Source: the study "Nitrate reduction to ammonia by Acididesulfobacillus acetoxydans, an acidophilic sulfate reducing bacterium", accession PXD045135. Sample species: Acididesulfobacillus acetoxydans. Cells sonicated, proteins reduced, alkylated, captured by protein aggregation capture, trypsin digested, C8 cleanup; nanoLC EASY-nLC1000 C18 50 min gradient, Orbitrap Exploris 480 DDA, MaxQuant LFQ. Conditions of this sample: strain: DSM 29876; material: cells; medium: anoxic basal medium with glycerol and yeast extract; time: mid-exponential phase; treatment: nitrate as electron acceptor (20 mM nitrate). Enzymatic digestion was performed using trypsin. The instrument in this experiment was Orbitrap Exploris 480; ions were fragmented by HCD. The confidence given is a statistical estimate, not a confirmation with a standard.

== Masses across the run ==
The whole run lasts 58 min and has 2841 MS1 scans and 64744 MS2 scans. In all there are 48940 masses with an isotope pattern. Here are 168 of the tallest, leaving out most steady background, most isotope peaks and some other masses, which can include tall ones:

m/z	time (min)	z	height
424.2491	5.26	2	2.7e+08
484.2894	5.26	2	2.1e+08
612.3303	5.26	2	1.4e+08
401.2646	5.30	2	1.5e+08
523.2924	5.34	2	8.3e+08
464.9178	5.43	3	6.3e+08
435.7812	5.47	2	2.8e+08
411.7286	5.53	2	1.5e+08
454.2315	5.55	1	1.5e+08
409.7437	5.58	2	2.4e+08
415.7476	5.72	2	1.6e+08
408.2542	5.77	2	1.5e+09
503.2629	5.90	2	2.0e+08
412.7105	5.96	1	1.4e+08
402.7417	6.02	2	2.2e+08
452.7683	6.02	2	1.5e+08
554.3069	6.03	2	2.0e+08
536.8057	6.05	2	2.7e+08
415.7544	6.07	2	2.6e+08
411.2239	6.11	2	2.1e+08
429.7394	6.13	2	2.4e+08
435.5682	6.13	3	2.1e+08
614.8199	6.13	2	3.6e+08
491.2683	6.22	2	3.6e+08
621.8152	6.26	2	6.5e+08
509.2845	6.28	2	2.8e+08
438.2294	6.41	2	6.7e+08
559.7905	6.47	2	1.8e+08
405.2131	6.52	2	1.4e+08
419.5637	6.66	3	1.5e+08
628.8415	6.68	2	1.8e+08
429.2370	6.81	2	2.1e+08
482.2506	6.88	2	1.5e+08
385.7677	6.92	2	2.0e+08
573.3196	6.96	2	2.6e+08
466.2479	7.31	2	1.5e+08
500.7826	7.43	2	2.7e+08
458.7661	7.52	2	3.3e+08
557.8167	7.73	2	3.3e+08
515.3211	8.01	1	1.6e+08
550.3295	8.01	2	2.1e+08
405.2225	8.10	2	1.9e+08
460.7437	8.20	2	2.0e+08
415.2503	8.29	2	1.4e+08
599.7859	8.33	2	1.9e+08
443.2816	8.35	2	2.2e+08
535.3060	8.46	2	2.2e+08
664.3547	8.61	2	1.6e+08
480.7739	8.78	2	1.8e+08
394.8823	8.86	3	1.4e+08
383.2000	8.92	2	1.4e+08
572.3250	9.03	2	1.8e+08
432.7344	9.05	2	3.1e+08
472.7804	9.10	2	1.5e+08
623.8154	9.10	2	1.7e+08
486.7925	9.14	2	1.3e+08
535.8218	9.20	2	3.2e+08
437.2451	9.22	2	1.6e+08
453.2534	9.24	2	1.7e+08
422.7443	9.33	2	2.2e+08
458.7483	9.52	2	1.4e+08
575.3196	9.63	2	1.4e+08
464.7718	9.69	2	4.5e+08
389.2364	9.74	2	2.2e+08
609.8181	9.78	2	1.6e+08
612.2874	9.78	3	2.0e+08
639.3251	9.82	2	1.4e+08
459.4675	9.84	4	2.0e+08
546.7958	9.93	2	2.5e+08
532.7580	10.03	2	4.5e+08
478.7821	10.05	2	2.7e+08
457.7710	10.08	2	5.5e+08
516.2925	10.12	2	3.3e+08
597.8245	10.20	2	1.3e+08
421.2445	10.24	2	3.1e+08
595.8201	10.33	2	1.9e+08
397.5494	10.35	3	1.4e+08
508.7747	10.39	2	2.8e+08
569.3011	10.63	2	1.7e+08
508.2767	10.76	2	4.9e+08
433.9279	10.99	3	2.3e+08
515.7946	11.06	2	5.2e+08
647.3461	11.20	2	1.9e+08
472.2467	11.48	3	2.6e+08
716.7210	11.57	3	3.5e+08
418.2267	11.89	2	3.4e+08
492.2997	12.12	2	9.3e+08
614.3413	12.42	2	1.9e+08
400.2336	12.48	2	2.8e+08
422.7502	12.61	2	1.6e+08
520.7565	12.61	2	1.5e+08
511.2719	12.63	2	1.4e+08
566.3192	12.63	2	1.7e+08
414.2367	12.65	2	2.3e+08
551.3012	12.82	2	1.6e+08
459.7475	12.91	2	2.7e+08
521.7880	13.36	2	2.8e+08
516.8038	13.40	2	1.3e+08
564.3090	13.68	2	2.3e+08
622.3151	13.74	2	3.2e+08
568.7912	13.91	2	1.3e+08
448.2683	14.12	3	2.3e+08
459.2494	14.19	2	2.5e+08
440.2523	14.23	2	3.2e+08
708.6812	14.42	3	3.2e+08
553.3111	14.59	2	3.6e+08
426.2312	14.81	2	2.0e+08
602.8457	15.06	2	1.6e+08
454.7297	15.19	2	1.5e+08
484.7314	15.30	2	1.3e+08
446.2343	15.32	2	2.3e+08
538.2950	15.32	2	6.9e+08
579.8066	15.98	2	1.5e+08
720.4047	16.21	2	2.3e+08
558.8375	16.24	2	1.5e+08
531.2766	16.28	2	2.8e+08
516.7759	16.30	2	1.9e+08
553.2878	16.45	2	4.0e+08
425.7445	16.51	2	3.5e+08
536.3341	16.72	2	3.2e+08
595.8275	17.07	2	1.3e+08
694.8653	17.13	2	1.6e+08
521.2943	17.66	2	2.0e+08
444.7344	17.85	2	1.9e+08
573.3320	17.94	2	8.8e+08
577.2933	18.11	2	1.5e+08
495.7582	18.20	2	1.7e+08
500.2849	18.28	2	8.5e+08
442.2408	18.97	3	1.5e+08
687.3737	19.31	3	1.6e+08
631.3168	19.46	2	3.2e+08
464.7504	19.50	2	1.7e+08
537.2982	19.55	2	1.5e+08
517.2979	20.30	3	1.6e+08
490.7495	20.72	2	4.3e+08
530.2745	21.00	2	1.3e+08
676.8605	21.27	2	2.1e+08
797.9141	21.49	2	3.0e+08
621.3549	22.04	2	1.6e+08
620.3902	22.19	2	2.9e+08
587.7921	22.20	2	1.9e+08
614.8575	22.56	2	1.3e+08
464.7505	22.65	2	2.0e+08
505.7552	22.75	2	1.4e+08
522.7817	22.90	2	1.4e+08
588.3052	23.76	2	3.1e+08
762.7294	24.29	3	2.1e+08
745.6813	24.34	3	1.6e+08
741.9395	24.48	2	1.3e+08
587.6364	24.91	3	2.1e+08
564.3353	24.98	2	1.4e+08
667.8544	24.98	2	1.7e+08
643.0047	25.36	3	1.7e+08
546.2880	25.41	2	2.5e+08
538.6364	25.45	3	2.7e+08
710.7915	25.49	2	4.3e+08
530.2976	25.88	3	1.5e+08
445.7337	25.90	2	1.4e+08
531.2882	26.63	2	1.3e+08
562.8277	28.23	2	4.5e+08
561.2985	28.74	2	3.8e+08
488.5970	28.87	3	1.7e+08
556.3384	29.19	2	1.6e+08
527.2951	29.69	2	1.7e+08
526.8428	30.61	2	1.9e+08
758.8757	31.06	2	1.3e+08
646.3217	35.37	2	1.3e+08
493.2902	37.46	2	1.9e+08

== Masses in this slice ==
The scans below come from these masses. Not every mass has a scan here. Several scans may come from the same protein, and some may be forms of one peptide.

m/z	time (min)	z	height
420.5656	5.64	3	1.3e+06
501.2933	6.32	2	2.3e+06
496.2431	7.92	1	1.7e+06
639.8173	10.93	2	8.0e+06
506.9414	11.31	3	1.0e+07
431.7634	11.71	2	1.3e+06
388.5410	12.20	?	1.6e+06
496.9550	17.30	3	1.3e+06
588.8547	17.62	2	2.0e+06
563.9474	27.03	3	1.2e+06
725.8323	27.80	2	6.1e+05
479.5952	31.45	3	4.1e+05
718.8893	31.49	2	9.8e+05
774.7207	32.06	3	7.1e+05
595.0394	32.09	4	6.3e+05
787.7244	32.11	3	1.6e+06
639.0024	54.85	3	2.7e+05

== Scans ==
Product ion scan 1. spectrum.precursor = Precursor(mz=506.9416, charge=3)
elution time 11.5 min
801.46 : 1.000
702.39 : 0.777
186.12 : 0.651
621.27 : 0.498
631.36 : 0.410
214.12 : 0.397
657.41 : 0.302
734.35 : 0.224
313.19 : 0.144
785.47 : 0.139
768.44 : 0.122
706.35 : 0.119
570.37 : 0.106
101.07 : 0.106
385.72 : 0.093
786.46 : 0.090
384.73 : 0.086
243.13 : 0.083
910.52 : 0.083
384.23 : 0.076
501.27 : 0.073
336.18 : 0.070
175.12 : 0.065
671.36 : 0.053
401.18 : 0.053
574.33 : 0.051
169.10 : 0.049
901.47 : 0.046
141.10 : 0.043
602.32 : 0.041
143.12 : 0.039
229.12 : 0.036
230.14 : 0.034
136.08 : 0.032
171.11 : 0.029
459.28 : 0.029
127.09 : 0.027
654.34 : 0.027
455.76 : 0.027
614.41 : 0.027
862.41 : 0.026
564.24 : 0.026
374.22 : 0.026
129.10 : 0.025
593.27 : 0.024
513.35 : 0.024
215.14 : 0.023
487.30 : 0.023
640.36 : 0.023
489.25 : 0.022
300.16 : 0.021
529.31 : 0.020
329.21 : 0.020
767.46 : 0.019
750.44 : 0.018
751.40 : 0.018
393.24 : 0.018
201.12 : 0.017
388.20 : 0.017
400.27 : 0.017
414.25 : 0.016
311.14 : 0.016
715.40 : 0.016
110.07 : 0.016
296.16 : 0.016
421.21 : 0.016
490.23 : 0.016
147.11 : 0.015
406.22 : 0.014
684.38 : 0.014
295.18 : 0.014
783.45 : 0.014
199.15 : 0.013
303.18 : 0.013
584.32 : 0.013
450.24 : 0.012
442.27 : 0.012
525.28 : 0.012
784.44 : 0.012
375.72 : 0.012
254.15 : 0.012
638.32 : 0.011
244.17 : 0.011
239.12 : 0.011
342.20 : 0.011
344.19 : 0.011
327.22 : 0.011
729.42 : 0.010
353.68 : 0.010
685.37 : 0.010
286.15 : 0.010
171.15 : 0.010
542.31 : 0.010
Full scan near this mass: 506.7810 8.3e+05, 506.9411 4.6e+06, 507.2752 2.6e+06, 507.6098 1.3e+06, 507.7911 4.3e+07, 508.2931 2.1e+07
Peak identities:
* 621.27 = b(5)
* 657.41 = y(6)
* 734.35 = b(6)
* 785.47 = y(7)
* 768.44 = y(7)-NH3
* 706.35 = a(6)
* 570.37 = y(5)
* 101.07 = imm(Q)
* 384.73 = y(7)-NH3++
* 384.23 = y(7)-H2O++
* 501.27 = parent-NH3+++
* 401.18 = b(3)
* 136.08 = imm(Y)
* 862.41 = b(7)
* 564.24 = b(4)
* 129.10 = y(1)-H2O
* 593.27 = a(5)
* 513.35 = y(4)
* 329.21 = y(6)++
* 767.46 = y(7)-H2O
* 393.24 = y(7)++
* 400.27 = y(3)
* 414.25 = internal SGIR
* 311.14 = b(5)++
* 147.11 = y(1)
* 638.32 = b(11)++
* 244.17 = y(2)
* 327.22 = internal GIR
Call: RDEYGIQSGIRPK, almost certain
Likely also present: NVVAGSLAQR (2+, m/z 507.79): y(1) 175.12, b(2) 214.12, y(2) 303.18, b(3) 313.19, y(3) 374.22, y(4) 487.30, y(5) 574.33, y(6) 631.36, y(7) 702.39, y(8) 801.46

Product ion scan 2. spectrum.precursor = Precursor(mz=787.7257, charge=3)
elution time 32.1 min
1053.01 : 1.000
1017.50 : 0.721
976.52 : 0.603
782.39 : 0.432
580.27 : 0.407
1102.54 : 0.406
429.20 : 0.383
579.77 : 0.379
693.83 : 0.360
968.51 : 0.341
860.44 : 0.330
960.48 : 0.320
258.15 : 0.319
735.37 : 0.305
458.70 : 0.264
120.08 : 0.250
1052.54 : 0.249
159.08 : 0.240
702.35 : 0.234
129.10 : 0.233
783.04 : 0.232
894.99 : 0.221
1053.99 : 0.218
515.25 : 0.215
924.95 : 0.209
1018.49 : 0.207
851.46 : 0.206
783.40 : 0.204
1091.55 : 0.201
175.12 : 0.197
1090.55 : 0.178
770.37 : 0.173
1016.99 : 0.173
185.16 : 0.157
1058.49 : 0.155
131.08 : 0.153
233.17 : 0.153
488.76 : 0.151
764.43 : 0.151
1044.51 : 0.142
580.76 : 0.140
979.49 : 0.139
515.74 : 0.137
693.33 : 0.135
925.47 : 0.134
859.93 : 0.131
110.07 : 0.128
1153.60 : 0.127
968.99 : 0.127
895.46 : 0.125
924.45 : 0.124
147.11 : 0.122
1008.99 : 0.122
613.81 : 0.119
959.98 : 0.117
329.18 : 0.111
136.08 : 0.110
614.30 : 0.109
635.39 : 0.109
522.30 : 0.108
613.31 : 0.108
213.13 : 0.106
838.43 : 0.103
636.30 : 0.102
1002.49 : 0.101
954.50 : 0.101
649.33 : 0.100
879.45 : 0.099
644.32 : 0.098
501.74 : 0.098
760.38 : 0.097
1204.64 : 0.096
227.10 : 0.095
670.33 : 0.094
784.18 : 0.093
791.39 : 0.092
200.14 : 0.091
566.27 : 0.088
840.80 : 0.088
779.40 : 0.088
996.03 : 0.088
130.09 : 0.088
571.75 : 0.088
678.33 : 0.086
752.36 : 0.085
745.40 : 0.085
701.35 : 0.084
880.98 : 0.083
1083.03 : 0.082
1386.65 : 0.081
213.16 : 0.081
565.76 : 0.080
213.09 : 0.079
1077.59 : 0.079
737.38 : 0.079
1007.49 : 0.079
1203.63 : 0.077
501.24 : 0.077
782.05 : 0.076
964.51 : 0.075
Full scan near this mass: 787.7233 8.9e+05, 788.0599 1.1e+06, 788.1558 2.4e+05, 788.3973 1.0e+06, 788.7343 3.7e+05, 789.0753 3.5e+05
Peak identities:
* 976.52 = y(8)
* 782.39 = y(13)-H2O++
* 580.27 = b(11)++ iso1
* 579.77 = b(11)++
* 258.15 = b(3)
* 120.08 = imm(F)
* 159.08 = b(2)
* 924.95 = y(15)++ iso1
* 1091.55 = y(9) iso1
* 175.12 = y(1)
* 1090.55 = y(9)
* 1016.99 = y(17)++
* 131.08 = a(2)
* 488.76 = y(8)++
* 764.43 = y(6)
* 693.33 = b(13)++
* 859.93 = y(14)++
* 110.07 = imm(H)
* 924.45 = y(15)++
* 959.98 = y(16)++
* 329.18 = b(4)
* 635.39 = y(5)
* 522.30 = y(4)
* 636.30 = b(12)++
* 879.45 = y(7)
* 1204.64 = y(10) iso1
* 791.39 = y(13)++
* 1007.49 = b(10)
* 1203.63 = y(10)
* 782.05 = parent-NH3+++
Call: SAVANAEHNLELNPDELFVTR plus a sodium ion in place of a proton (+21.982 Da), site not determined, highly likely

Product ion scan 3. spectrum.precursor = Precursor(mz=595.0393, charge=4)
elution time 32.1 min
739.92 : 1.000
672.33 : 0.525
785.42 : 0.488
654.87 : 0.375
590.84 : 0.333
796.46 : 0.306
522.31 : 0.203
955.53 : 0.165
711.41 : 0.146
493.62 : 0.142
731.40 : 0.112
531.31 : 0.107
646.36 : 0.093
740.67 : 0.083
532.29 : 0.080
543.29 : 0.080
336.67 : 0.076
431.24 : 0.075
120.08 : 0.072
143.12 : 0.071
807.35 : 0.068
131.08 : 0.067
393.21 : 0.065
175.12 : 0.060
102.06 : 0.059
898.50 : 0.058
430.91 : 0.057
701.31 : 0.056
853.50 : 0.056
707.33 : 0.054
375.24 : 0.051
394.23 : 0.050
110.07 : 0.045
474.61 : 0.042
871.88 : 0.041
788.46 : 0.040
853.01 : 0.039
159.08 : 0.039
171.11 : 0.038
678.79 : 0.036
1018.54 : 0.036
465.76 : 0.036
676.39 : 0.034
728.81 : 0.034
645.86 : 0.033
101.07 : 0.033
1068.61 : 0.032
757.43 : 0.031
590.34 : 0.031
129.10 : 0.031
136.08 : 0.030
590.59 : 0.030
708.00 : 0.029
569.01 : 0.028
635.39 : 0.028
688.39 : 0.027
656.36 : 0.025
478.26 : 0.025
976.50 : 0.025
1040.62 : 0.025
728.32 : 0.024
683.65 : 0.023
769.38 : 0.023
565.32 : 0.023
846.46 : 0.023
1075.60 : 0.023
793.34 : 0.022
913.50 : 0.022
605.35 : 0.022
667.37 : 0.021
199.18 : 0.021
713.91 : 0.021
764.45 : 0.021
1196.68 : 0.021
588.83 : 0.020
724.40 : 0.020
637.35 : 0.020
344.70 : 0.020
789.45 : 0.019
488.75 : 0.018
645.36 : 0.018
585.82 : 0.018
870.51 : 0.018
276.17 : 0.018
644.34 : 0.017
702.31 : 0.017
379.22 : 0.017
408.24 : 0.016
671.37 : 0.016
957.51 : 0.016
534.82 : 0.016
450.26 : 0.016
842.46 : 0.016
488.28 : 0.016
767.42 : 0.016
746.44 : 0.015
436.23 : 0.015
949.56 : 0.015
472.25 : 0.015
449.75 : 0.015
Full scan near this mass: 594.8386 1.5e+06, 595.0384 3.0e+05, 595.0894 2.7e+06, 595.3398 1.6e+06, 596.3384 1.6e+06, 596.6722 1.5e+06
Peak identities:
* 522.31 = y(4)
* 120.08 = imm(F)
* 807.35 = b(15)++
* 131.08 = a(2)
* 175.12 = y(1)
* 102.06 = imm(E)
* 701.31 = b(13)++
* 707.33 = y(18)+++
* 375.24 = y(3)
* 110.07 = imm(H)
* 871.88 = b(16)++
* 159.08 = b(2)
* 635.39 = y(5)
* 976.50 = y(8)
* 683.65 = y(17)+++
* 488.75 = y(8)++
* 276.17 = y(2)
Call: SAVANAEHNLELNPDELFVTR, carrying a potassium ion in place of a proton (+37.956 Da) at an undetermined site, about even

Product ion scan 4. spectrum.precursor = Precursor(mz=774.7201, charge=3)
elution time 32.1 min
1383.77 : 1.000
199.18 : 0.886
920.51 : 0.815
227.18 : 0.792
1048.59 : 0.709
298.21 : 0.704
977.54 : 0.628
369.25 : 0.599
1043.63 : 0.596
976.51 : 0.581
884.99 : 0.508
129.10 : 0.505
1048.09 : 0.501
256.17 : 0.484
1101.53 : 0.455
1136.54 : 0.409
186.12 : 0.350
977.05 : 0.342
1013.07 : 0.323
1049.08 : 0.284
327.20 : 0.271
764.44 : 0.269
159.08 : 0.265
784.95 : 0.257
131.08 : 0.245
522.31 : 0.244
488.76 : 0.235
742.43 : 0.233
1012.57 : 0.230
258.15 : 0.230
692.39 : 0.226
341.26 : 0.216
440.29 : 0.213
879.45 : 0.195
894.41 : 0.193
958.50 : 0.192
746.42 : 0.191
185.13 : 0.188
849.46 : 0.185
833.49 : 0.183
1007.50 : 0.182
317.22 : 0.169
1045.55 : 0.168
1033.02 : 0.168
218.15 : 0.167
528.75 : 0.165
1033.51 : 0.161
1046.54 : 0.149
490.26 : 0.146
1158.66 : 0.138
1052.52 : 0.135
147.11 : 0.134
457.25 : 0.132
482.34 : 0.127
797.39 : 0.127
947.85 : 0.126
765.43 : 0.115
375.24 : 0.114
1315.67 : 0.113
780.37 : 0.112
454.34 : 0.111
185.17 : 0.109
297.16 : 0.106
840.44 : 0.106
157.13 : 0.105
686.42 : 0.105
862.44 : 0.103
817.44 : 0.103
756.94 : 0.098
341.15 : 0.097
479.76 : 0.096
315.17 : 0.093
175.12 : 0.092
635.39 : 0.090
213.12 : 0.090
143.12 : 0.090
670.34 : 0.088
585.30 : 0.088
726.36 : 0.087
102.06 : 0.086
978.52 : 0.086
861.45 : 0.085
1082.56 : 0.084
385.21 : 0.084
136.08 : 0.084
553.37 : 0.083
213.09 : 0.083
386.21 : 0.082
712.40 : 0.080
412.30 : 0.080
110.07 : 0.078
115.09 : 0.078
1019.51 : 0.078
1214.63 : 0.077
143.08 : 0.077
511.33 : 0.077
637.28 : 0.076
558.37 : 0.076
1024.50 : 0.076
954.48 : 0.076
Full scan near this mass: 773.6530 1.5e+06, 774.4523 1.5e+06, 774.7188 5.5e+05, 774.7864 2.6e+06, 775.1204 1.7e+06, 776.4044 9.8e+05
Against scan 2, this peptide measures about 39.02 Da lighter. Recurring here: scan 2's b(10), y(1), y(4), y(5), y(6), y(7), y(8) and y(8)++. Shifted by that mass, divided by the ion's charge: scan 2's y(14)++ to 840.44.
Peak identities:
* 976.51 = y(8)
* 1136.54 = b(11)
* 764.44 = y(6)
* 159.08 = b(2)
* 131.08 = a(2)
* 522.31 = y(4)
* 488.76 = y(8)++
* 258.15 = b(3)
* 879.45 = y(7)
* 894.41 = b(9)
* 958.50 = y(8)-H2O
* 746.42 = y(6)-H2O
* 1007.50 = b(10)
* 1033.02 = y(18)++
* 528.75 = y(9)-NH3++
* 375.24 = y(3)
* 1315.67 = y(11)
* 780.37 = b(8)
* 840.44 = y(14)++
* 862.44 = y(7)-NH3
* 479.76 = y(8)-H2O++
* 175.12 = y(1)
* 635.39 = y(5)
* 585.30 = y(10)-NH3++
* 102.06 = imm(E)
* 861.45 = y(7)-H2O
* 1082.56 = y(19)++
* 110.07 = imm(H)
* 1024.50 = y(18)-NH3++
Call: SAVANAEHNLELN(-nh3)PDELFVTR, more likely than not

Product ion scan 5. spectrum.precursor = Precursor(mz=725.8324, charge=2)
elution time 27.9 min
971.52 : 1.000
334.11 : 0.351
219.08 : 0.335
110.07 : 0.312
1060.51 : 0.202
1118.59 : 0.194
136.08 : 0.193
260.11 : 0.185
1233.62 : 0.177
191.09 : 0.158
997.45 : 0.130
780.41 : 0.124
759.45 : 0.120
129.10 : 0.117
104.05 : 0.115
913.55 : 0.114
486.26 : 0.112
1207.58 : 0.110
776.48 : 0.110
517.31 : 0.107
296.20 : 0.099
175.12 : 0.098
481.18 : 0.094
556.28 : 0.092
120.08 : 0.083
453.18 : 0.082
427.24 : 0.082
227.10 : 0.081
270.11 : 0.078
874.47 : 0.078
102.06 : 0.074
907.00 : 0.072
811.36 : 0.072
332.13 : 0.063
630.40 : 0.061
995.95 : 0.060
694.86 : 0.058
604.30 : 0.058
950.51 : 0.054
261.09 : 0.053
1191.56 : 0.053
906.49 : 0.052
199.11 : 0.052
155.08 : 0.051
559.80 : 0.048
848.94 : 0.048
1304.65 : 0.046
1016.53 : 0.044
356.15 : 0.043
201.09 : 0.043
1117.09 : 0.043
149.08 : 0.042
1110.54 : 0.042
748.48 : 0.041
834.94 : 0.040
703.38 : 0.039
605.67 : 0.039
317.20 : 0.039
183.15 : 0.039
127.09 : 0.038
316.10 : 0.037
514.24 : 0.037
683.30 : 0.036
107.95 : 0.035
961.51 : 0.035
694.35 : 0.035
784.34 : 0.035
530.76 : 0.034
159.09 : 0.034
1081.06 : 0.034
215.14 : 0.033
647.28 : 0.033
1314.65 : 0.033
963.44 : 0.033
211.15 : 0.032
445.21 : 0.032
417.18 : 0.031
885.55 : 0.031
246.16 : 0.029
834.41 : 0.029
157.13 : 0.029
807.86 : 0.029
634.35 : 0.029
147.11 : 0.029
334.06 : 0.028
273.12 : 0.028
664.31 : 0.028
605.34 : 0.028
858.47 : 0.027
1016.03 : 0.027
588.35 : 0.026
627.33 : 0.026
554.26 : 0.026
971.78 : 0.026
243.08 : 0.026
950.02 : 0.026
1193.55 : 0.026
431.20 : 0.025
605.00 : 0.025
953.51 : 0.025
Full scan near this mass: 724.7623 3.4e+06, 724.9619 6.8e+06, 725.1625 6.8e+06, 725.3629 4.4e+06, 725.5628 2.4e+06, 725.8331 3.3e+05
Peak identities:
* 1060.51 = y(9)
* 260.11 = b(2)
* 104.05 = imm(M)
* 175.12 = y(1)
* 102.06 = imm(E)
* 1191.56 = y(10)
* 703.38 = y(6)
* 530.76 = y(9)++
* 834.41 = y(7)
* 243.08 = b(2)-NH3
Call: MQMPEMLDNVSR, highly likely
Likely also present: NPVRLPVHPEAFSDHPLWQEYSER (4+, m/z 726.61): y(4) 554.26, y(5) 683.30, b(7) 776.48, y(6) 811.36, b(8) 913.55, y(7) 997.45, y(9) 1207.58

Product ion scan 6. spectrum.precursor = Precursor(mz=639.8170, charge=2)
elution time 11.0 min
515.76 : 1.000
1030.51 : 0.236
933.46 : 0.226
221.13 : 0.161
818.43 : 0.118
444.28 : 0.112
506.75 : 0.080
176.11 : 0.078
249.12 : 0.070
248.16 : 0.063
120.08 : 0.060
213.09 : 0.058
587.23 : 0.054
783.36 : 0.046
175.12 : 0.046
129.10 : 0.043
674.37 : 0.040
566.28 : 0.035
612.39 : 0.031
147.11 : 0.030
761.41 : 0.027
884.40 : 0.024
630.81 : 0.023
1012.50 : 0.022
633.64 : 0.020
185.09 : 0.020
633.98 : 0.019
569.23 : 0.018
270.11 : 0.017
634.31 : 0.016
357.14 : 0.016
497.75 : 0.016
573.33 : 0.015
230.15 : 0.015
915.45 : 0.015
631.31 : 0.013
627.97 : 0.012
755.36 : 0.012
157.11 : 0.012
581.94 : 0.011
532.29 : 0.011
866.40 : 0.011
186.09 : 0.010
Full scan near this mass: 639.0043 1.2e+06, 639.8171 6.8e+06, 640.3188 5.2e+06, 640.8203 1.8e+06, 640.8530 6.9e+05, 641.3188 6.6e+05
Peak identities:
* 515.76 = y(10)++
* 1030.51 = y(10)
* 933.46 = y(9)
* 221.13 = a(2)
* 818.43 = y(8)
* 444.28 = y(4)
* 506.75 = y(10)-H2O++
* 249.12 = b(2)
* 248.16 = y(2)
* 120.08 = imm(F)
* 213.09 = internal PN(deam)
* 587.23 = internal PN(deam)GSTE
* 129.10 = y(1)-H2O
* 674.37 = y(6)
* 566.28 = y(11)++
* 147.11 = y(1)
* 761.41 = y(7)
* 630.81 = parent-H2O++
* 1012.50 = y(10)-H2O
* 185.09 = internal PN(deam)-CO
* 270.11 = internal PN(deam)G
* 357.14 = internal PN(deam)GS
* 573.33 = y(5)
* 230.15 = y(2)-H2O
* 915.45 = y(9)-H2O
* 631.31 = parent-NH3++
Call: FTPN(deam)GSTEPVTK, almost certain

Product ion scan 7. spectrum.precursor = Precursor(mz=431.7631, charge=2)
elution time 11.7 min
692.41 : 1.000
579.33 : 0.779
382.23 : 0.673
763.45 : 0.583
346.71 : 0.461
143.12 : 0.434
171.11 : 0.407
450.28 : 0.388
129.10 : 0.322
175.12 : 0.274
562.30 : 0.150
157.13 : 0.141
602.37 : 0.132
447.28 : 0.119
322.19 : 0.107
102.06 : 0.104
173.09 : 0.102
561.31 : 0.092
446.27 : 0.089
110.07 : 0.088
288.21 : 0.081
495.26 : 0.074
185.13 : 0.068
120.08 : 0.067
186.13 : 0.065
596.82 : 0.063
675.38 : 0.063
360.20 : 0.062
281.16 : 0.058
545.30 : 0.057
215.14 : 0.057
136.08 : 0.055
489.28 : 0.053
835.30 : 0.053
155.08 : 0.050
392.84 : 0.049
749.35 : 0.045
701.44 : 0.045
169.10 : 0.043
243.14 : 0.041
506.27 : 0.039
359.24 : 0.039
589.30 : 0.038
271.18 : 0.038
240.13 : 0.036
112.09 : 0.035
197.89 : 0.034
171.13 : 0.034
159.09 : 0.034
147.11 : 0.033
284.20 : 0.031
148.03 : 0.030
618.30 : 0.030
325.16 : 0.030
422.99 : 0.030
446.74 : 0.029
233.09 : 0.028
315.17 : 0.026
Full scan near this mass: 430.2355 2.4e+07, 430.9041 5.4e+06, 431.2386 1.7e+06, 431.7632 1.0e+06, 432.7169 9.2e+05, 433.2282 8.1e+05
Peak identities:
* 692.41 = y(5)
* 579.33 = y(4)
* 382.23 = y(6)++
* 763.45 = y(6)
* 346.71 = y(5)++
* 143.12 = a(2)
* 171.11 = b(2)
* 450.28 = y(3)
* 175.12 = y(1)
* 562.30 = y(4)-NH3
* 157.13 = internal AL-CO
* 322.19 = y(2)
* 102.06 = imm(E)
* 185.13 = internal AL
* 120.08 = imm(F)
* 675.38 = y(5)-NH3
* 281.16 = y(4)-H2O++
* 215.14 = internal LE-CO
* 243.14 = internal LE
* 112.09 = imm(R-NH3)
* 284.20 = b(3)
Call: VALEKFR, almost certain

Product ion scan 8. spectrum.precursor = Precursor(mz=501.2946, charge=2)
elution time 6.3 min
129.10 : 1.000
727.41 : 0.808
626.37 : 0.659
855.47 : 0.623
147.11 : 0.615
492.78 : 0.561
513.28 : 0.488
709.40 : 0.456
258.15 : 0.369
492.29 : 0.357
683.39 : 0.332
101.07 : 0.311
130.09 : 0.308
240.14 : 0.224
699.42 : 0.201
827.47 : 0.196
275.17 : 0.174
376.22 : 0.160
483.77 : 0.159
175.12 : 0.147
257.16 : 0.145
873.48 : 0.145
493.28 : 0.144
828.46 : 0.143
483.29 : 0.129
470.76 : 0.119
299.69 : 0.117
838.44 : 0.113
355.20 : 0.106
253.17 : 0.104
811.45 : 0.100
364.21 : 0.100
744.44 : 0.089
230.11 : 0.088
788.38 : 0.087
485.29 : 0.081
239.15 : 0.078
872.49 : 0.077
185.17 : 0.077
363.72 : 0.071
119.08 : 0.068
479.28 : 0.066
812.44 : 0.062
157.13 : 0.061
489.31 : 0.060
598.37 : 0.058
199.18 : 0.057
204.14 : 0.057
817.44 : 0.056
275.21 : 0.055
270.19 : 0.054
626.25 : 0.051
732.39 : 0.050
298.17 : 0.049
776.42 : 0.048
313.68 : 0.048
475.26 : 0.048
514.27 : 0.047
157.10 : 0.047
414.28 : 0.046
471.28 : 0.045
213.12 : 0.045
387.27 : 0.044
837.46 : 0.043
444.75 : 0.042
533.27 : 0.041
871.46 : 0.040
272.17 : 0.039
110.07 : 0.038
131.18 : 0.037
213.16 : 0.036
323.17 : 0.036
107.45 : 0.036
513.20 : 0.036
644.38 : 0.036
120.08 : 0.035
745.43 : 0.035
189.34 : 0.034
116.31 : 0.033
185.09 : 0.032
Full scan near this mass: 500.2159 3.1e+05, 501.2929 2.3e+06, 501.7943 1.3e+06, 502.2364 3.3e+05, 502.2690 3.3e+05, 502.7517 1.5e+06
Peak identities:
* 129.10 = y(1)-H2O
* 727.41 = b(6)
* 626.37 = b(5)
* 855.47 = b(7)
* 147.11 = y(1)
* 492.78 = parent-NH3++
* 513.28 = b(4)
* 709.40 = b(6)-H2O
* 258.15 = y(2)-NH3
* 492.29 = parent-H2O++
* 101.07 = imm(Q)
* 130.09 = y(1)-NH3
* 699.42 = a(6)
* 275.17 = y(2)
* 376.22 = y(3)
* 257.16 = y(2)-H2O
* 838.44 = b(7)-NH3
* 253.17 = b(2)-NH3
* 364.21 = b(6)++
* 230.11 = internal TQ
* 485.29 = a(4)
* 489.31 = y(4)
* 598.37 = a(5)
* 270.19 = b(2)
* 732.39 = y(6)
* 313.68 = b(5)++
* 837.46 = b(7)-H2O
* 444.75 = y(7)++
Call: LRNELTQK, almost certain

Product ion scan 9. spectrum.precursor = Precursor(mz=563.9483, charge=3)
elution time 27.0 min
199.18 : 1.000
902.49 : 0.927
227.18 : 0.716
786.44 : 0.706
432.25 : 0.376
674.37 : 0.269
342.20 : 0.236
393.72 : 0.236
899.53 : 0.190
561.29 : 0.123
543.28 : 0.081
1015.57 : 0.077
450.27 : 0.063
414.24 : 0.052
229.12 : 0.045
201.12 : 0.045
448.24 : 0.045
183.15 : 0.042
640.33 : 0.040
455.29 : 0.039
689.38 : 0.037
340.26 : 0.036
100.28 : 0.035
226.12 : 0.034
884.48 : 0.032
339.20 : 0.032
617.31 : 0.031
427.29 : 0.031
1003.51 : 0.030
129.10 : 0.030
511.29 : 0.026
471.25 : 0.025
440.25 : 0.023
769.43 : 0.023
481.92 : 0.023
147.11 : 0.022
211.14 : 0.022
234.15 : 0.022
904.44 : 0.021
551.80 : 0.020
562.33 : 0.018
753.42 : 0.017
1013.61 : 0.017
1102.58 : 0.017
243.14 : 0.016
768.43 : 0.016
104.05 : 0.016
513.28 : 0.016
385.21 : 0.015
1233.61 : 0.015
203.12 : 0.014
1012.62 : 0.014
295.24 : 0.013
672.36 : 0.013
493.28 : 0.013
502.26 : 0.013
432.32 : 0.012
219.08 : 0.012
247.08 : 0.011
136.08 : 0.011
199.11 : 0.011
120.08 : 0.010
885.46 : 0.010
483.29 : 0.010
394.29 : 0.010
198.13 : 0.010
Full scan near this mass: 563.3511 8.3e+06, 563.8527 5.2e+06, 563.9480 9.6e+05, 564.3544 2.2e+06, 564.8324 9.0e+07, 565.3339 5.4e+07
Peak identities:
* 674.37 = y(5)
* 543.28 = y(9)-NH3++
* 617.31 = y(10)++
* 1003.51 = y(8)
* 481.92 = y(12)+++
* 904.44 = y(7)
* 551.80 = y(9)++
* 1102.58 = y(9)
* 104.05 = imm(M)
* 1233.61 = y(10)
* 502.26 = y(8)++
* 219.08 = a(2)
* 247.08 = b(2)
Call: MDPIMVVDDEEKIR, highly likely
Likely also present: LIDILEPTSK (2+, m/z 564.83): y(1) 147.11, b(2) 227.18, y(2) 234.15, b(3) 342.20, y(4) 432.25, b(4) 455.29, y(8) 902.49, y(9) 1015.57

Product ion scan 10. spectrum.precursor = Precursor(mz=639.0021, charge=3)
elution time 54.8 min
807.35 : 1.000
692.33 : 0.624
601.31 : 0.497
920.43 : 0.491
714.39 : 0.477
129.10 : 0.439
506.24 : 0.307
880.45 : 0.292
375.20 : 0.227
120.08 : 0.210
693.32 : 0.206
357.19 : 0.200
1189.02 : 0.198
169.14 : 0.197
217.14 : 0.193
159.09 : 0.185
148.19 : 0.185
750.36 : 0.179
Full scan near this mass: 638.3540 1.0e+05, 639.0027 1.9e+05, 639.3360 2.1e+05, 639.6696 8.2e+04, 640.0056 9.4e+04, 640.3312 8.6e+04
Peak identities:
* 807.35 = y(6)
* 692.33 = y(5)
* 601.31 = b(5)
* 920.43 = y(7)
* 714.39 = b(6)
* 506.24 = y(4)
* 375.20 = y(3)
* 357.19 = y(3)-H2O
* 217.14 = a(2)
* 159.09 = imm(W)
Call: LMQEVLPALIDWMEAR, highly likely

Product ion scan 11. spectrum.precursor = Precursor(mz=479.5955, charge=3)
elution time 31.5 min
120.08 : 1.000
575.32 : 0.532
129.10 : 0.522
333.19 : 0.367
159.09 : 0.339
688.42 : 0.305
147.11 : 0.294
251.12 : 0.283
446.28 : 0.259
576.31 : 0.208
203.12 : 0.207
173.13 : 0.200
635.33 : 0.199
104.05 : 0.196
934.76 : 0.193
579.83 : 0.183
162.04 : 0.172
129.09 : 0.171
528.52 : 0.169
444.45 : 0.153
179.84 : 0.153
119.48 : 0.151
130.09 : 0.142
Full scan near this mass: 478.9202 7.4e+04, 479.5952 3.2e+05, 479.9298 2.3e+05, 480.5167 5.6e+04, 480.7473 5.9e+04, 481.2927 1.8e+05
Peak identities:
* 120.08 = imm(F)
* 575.32 = y(4)
* 129.10 = y(1)-H2O
* 333.19 = y(2)
* 159.09 = imm(W)
* 688.42 = y(5)
* 147.11 = y(1)
* 251.12 = a(2)
* 446.28 = y(3)
* 635.33 = b(5)
* 104.05 = imm(M)
* 579.83 = y(9)++
* 130.09 = y(1)-NH3
Call: FMKDLNIELWK, almost certain

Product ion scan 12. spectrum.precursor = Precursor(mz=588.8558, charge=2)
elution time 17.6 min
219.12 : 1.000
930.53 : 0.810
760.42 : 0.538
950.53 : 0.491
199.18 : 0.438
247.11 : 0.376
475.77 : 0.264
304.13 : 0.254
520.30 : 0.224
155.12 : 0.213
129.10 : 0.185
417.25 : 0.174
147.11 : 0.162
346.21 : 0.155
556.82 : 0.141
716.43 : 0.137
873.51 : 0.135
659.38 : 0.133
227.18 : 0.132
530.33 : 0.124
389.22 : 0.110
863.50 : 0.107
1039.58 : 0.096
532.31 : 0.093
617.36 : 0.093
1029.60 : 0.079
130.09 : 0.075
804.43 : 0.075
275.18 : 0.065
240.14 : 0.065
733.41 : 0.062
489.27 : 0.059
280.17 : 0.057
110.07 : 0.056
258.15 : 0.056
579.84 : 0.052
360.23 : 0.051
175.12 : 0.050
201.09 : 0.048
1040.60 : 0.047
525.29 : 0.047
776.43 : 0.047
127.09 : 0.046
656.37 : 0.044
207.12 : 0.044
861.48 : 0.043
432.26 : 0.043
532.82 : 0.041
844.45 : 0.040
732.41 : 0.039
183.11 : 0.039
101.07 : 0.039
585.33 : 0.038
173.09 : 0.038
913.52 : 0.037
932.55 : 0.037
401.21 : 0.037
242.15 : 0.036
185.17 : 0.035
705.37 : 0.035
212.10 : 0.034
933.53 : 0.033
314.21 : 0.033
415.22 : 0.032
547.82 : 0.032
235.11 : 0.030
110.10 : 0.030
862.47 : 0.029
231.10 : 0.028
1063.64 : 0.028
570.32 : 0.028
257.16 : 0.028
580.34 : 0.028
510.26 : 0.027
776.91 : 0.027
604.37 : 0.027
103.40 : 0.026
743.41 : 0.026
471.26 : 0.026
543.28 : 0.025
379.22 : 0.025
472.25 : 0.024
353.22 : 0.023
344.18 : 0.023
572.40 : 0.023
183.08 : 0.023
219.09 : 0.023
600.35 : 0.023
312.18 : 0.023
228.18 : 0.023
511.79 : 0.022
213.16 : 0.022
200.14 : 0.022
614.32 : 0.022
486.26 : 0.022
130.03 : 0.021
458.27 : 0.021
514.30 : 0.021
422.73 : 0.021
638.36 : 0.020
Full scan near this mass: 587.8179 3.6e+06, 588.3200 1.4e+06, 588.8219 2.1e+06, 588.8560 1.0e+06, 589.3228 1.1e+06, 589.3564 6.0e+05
Peak identities:
* 950.53 = y(8)
* 199.18 = a(2)
* 475.77 = y(8)++
* 129.10 = y(1)-H2O
* 147.11 = y(1)
* 716.43 = y(6)
* 227.18 = b(2)
* 863.50 = y(7)
* 532.31 = y(9)++
* 617.36 = y(5)
* 130.09 = y(1)-NH3
* 489.27 = y(4)
* 579.84 = parent-H2O++
* 360.23 = y(3)
* 432.26 = y(7)++
* 913.52 = b(8)-H2O
* 314.21 = b(3)
* 580.34 = parent-NH3++
* 471.26 = y(4)-H2O
* 472.25 = y(4)-NH3
Call: LISFVKENVK, almost certain
Likely also present: M(ox)VGITEIAAQK (2+, m/z 588.82): b(2) 247.11, y(2) 275.18, b(3) 304.13, y(3) 346.21, y(5) 530.33, y(6) 659.38, y(7) 760.42, y(8) 873.51, y(9) 930.53, y(10) 1029.60

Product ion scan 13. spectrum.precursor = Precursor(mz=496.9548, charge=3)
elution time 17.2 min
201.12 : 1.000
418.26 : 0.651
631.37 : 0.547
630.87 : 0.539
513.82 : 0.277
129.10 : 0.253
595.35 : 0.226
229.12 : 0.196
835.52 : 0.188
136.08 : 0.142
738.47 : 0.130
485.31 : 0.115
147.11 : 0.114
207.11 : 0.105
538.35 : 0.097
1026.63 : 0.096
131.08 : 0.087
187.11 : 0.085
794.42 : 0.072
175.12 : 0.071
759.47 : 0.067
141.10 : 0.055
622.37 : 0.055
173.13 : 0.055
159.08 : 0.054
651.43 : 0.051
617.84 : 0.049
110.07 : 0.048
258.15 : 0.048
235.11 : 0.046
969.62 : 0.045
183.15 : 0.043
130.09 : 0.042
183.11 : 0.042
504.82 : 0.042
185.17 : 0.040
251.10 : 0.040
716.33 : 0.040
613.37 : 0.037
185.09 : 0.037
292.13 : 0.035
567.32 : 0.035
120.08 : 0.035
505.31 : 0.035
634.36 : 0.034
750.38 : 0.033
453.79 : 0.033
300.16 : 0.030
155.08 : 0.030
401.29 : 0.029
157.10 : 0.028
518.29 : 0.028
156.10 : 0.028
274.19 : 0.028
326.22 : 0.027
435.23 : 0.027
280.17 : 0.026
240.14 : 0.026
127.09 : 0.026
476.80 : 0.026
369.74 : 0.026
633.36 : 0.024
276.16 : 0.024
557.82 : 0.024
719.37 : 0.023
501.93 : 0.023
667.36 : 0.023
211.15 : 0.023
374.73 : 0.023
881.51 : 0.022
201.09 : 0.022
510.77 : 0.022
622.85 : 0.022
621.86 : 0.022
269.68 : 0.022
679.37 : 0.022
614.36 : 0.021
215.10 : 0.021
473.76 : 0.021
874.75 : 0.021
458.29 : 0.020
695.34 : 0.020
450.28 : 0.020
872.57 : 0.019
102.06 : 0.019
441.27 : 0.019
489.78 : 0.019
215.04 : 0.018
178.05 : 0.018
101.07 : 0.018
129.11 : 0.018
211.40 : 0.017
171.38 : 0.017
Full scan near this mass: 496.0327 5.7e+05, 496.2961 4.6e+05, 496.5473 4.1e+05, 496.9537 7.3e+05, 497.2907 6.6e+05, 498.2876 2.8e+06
Peak identities:
* 201.12 = a(2)
* 631.37 = y(5)
* 630.87 = y(11)++
* 513.82 = y(9)++
* 129.10 = y(1)-H2O
* 595.35 = y(10)++
* 229.12 = b(2)
* 136.08 = imm(Y)
* 485.31 = y(8)++
* 147.11 = y(1)
* 207.11 = internal AY-CO
* 1026.63 = y(9)
* 759.47 = y(6)
* 622.37 = y(11)-NH3++
* 258.15 = y(2)-H2O
* 235.11 = internal AY
* 969.62 = y(8)
* 183.15 = internal PL-CO
* 130.09 = y(1)-NH3
* 613.37 = y(5)-H2O
* 292.13 = internal AYG
* 505.31 = y(9)-NH3++
* 300.16 = b(3)
* 155.08 = internal GP
* 518.29 = y(4)
* 127.09 = internal GP-CO
* 476.80 = y(8)-NH3++
* 276.16 = y(2)
* 211.15 = internal PL
* 614.36 = y(5)-NH3
* 872.57 = y(7)
* 102.06 = imm(E)
Call: DIAYGPLKINKEK, almost certain

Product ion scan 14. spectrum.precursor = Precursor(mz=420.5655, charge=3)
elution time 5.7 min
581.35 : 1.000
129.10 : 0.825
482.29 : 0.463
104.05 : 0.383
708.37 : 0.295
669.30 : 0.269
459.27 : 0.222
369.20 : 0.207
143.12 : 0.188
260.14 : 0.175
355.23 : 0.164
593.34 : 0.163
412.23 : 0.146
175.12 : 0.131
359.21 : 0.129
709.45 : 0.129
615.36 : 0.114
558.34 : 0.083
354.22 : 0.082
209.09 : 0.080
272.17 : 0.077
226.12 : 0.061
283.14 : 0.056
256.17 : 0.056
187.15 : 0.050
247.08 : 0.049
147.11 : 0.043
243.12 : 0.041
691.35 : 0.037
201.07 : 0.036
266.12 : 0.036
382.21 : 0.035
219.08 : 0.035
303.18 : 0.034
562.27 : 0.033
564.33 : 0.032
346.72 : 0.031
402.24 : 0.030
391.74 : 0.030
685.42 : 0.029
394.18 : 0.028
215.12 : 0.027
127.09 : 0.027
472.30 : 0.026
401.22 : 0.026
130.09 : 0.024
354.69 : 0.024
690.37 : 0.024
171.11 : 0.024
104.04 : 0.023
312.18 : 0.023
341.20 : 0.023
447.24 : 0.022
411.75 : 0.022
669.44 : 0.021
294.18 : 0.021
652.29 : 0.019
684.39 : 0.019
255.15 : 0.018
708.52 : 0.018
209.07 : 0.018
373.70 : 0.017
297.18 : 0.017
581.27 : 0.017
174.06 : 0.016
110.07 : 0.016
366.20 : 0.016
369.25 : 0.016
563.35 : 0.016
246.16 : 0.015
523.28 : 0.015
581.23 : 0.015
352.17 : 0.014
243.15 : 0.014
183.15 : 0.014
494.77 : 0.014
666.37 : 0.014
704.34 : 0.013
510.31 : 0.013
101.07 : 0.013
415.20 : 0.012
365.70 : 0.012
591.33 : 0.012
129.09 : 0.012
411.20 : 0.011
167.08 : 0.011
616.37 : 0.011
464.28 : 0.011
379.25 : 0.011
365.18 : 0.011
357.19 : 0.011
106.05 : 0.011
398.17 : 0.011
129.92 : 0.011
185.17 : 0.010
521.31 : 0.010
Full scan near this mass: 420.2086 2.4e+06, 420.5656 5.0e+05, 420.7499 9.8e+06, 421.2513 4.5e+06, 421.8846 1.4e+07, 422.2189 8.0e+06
Peak identities: none
Call: unknown
Some peaks fit a peptide that may have been co-isolated: MKVLGHR (2+, m/z 420.75): y(1) 175.12, b(2) 260.14, b(3) 359.21, y(3) 369.20, b(4) 472.30, y(4) 482.29, y(5) 581.35, y(6) 709.45

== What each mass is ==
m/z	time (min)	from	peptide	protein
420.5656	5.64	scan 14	not assigned	-
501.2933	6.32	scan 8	LRNELTQK	Helicase domain/SNF2 protein (A0A8S0Y2I5)
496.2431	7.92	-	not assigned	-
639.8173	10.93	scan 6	FTPN(deam)GSTEPVTK	rplV
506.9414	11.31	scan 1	RDEYGIQSGIRPK	leuA
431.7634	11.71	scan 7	VALEKFR	Stage 0 sporulation protein A homolog (A0A8S0W9K8)
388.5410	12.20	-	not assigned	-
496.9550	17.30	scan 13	DIAYGPLKINKEK	Stage 0 sporulation protein A homolog (A0A8S0W9K8)
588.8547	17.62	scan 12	LISFVKENVK	leuA
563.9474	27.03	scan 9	MDPIMVVDDEEKIR	Stage 0 sporulation protein A homolog (A0A8S0W9K8)
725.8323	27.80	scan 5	MQMPEMLDNVSR	Helicase domain/SNF2 protein (A0A8S0Y2I5)
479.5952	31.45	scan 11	FMKDLNIELWK	Glutamate-ammonia ligase (A0A8S0WND1)
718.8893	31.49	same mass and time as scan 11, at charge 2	FMKDLNIELWK	Glutamate-ammonia ligase (A0A8S0WND1)
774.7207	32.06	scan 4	SAVANAEHNLELN(-nh3)PDELFVTR (uncertain)	rplV, if the peptide is right
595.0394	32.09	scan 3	SAVANAEHNLELNPDELFVTR + a potassium ion in place of a proton (+37.956 Da) (site open) (only a guess)	rplV, if the peptide is right
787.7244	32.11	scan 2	SAVANAEHNLELNPDELFVTR with a sodium ion in place of a proton (+21.982 Da) (unlocalised)	rplV
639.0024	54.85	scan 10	LMQEVLPALIDWMEAR	Cobalamin (Vitamin B12)-binding domain protein (A0A8S0XBX1)

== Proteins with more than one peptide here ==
- Scans 1 and 12: 2 peptides of 2-isopropylmalate synthase (leuA, A0A8S0XXB5). These scans cover residues 182-191 and 251-263 of its 505 residues.
- Scans 2 and 6: 2 peptides of Large ribosomal subunit protein uL22 (rplV, A0A8S0XAN2). These scans cover residues 38-49 and 53-73 of its 113 residues. Scans 3 and 4 may belong here too.
- Scans 5 and 8: 2 peptides of Helicase domain/SNF2 protein (DEACI_1508, A0A8S0Y2I5). These scans cover residues 1-12 and 94-101 of its 1078 residues.
- Scans 7, 9 and 13: 3 peptides of Stage 0 sporulation protein A homolog (DEACI_3348, A0A8S0W9K8). These scans cover residues 1-14, 36-42 and 129-141 of its 227 residues.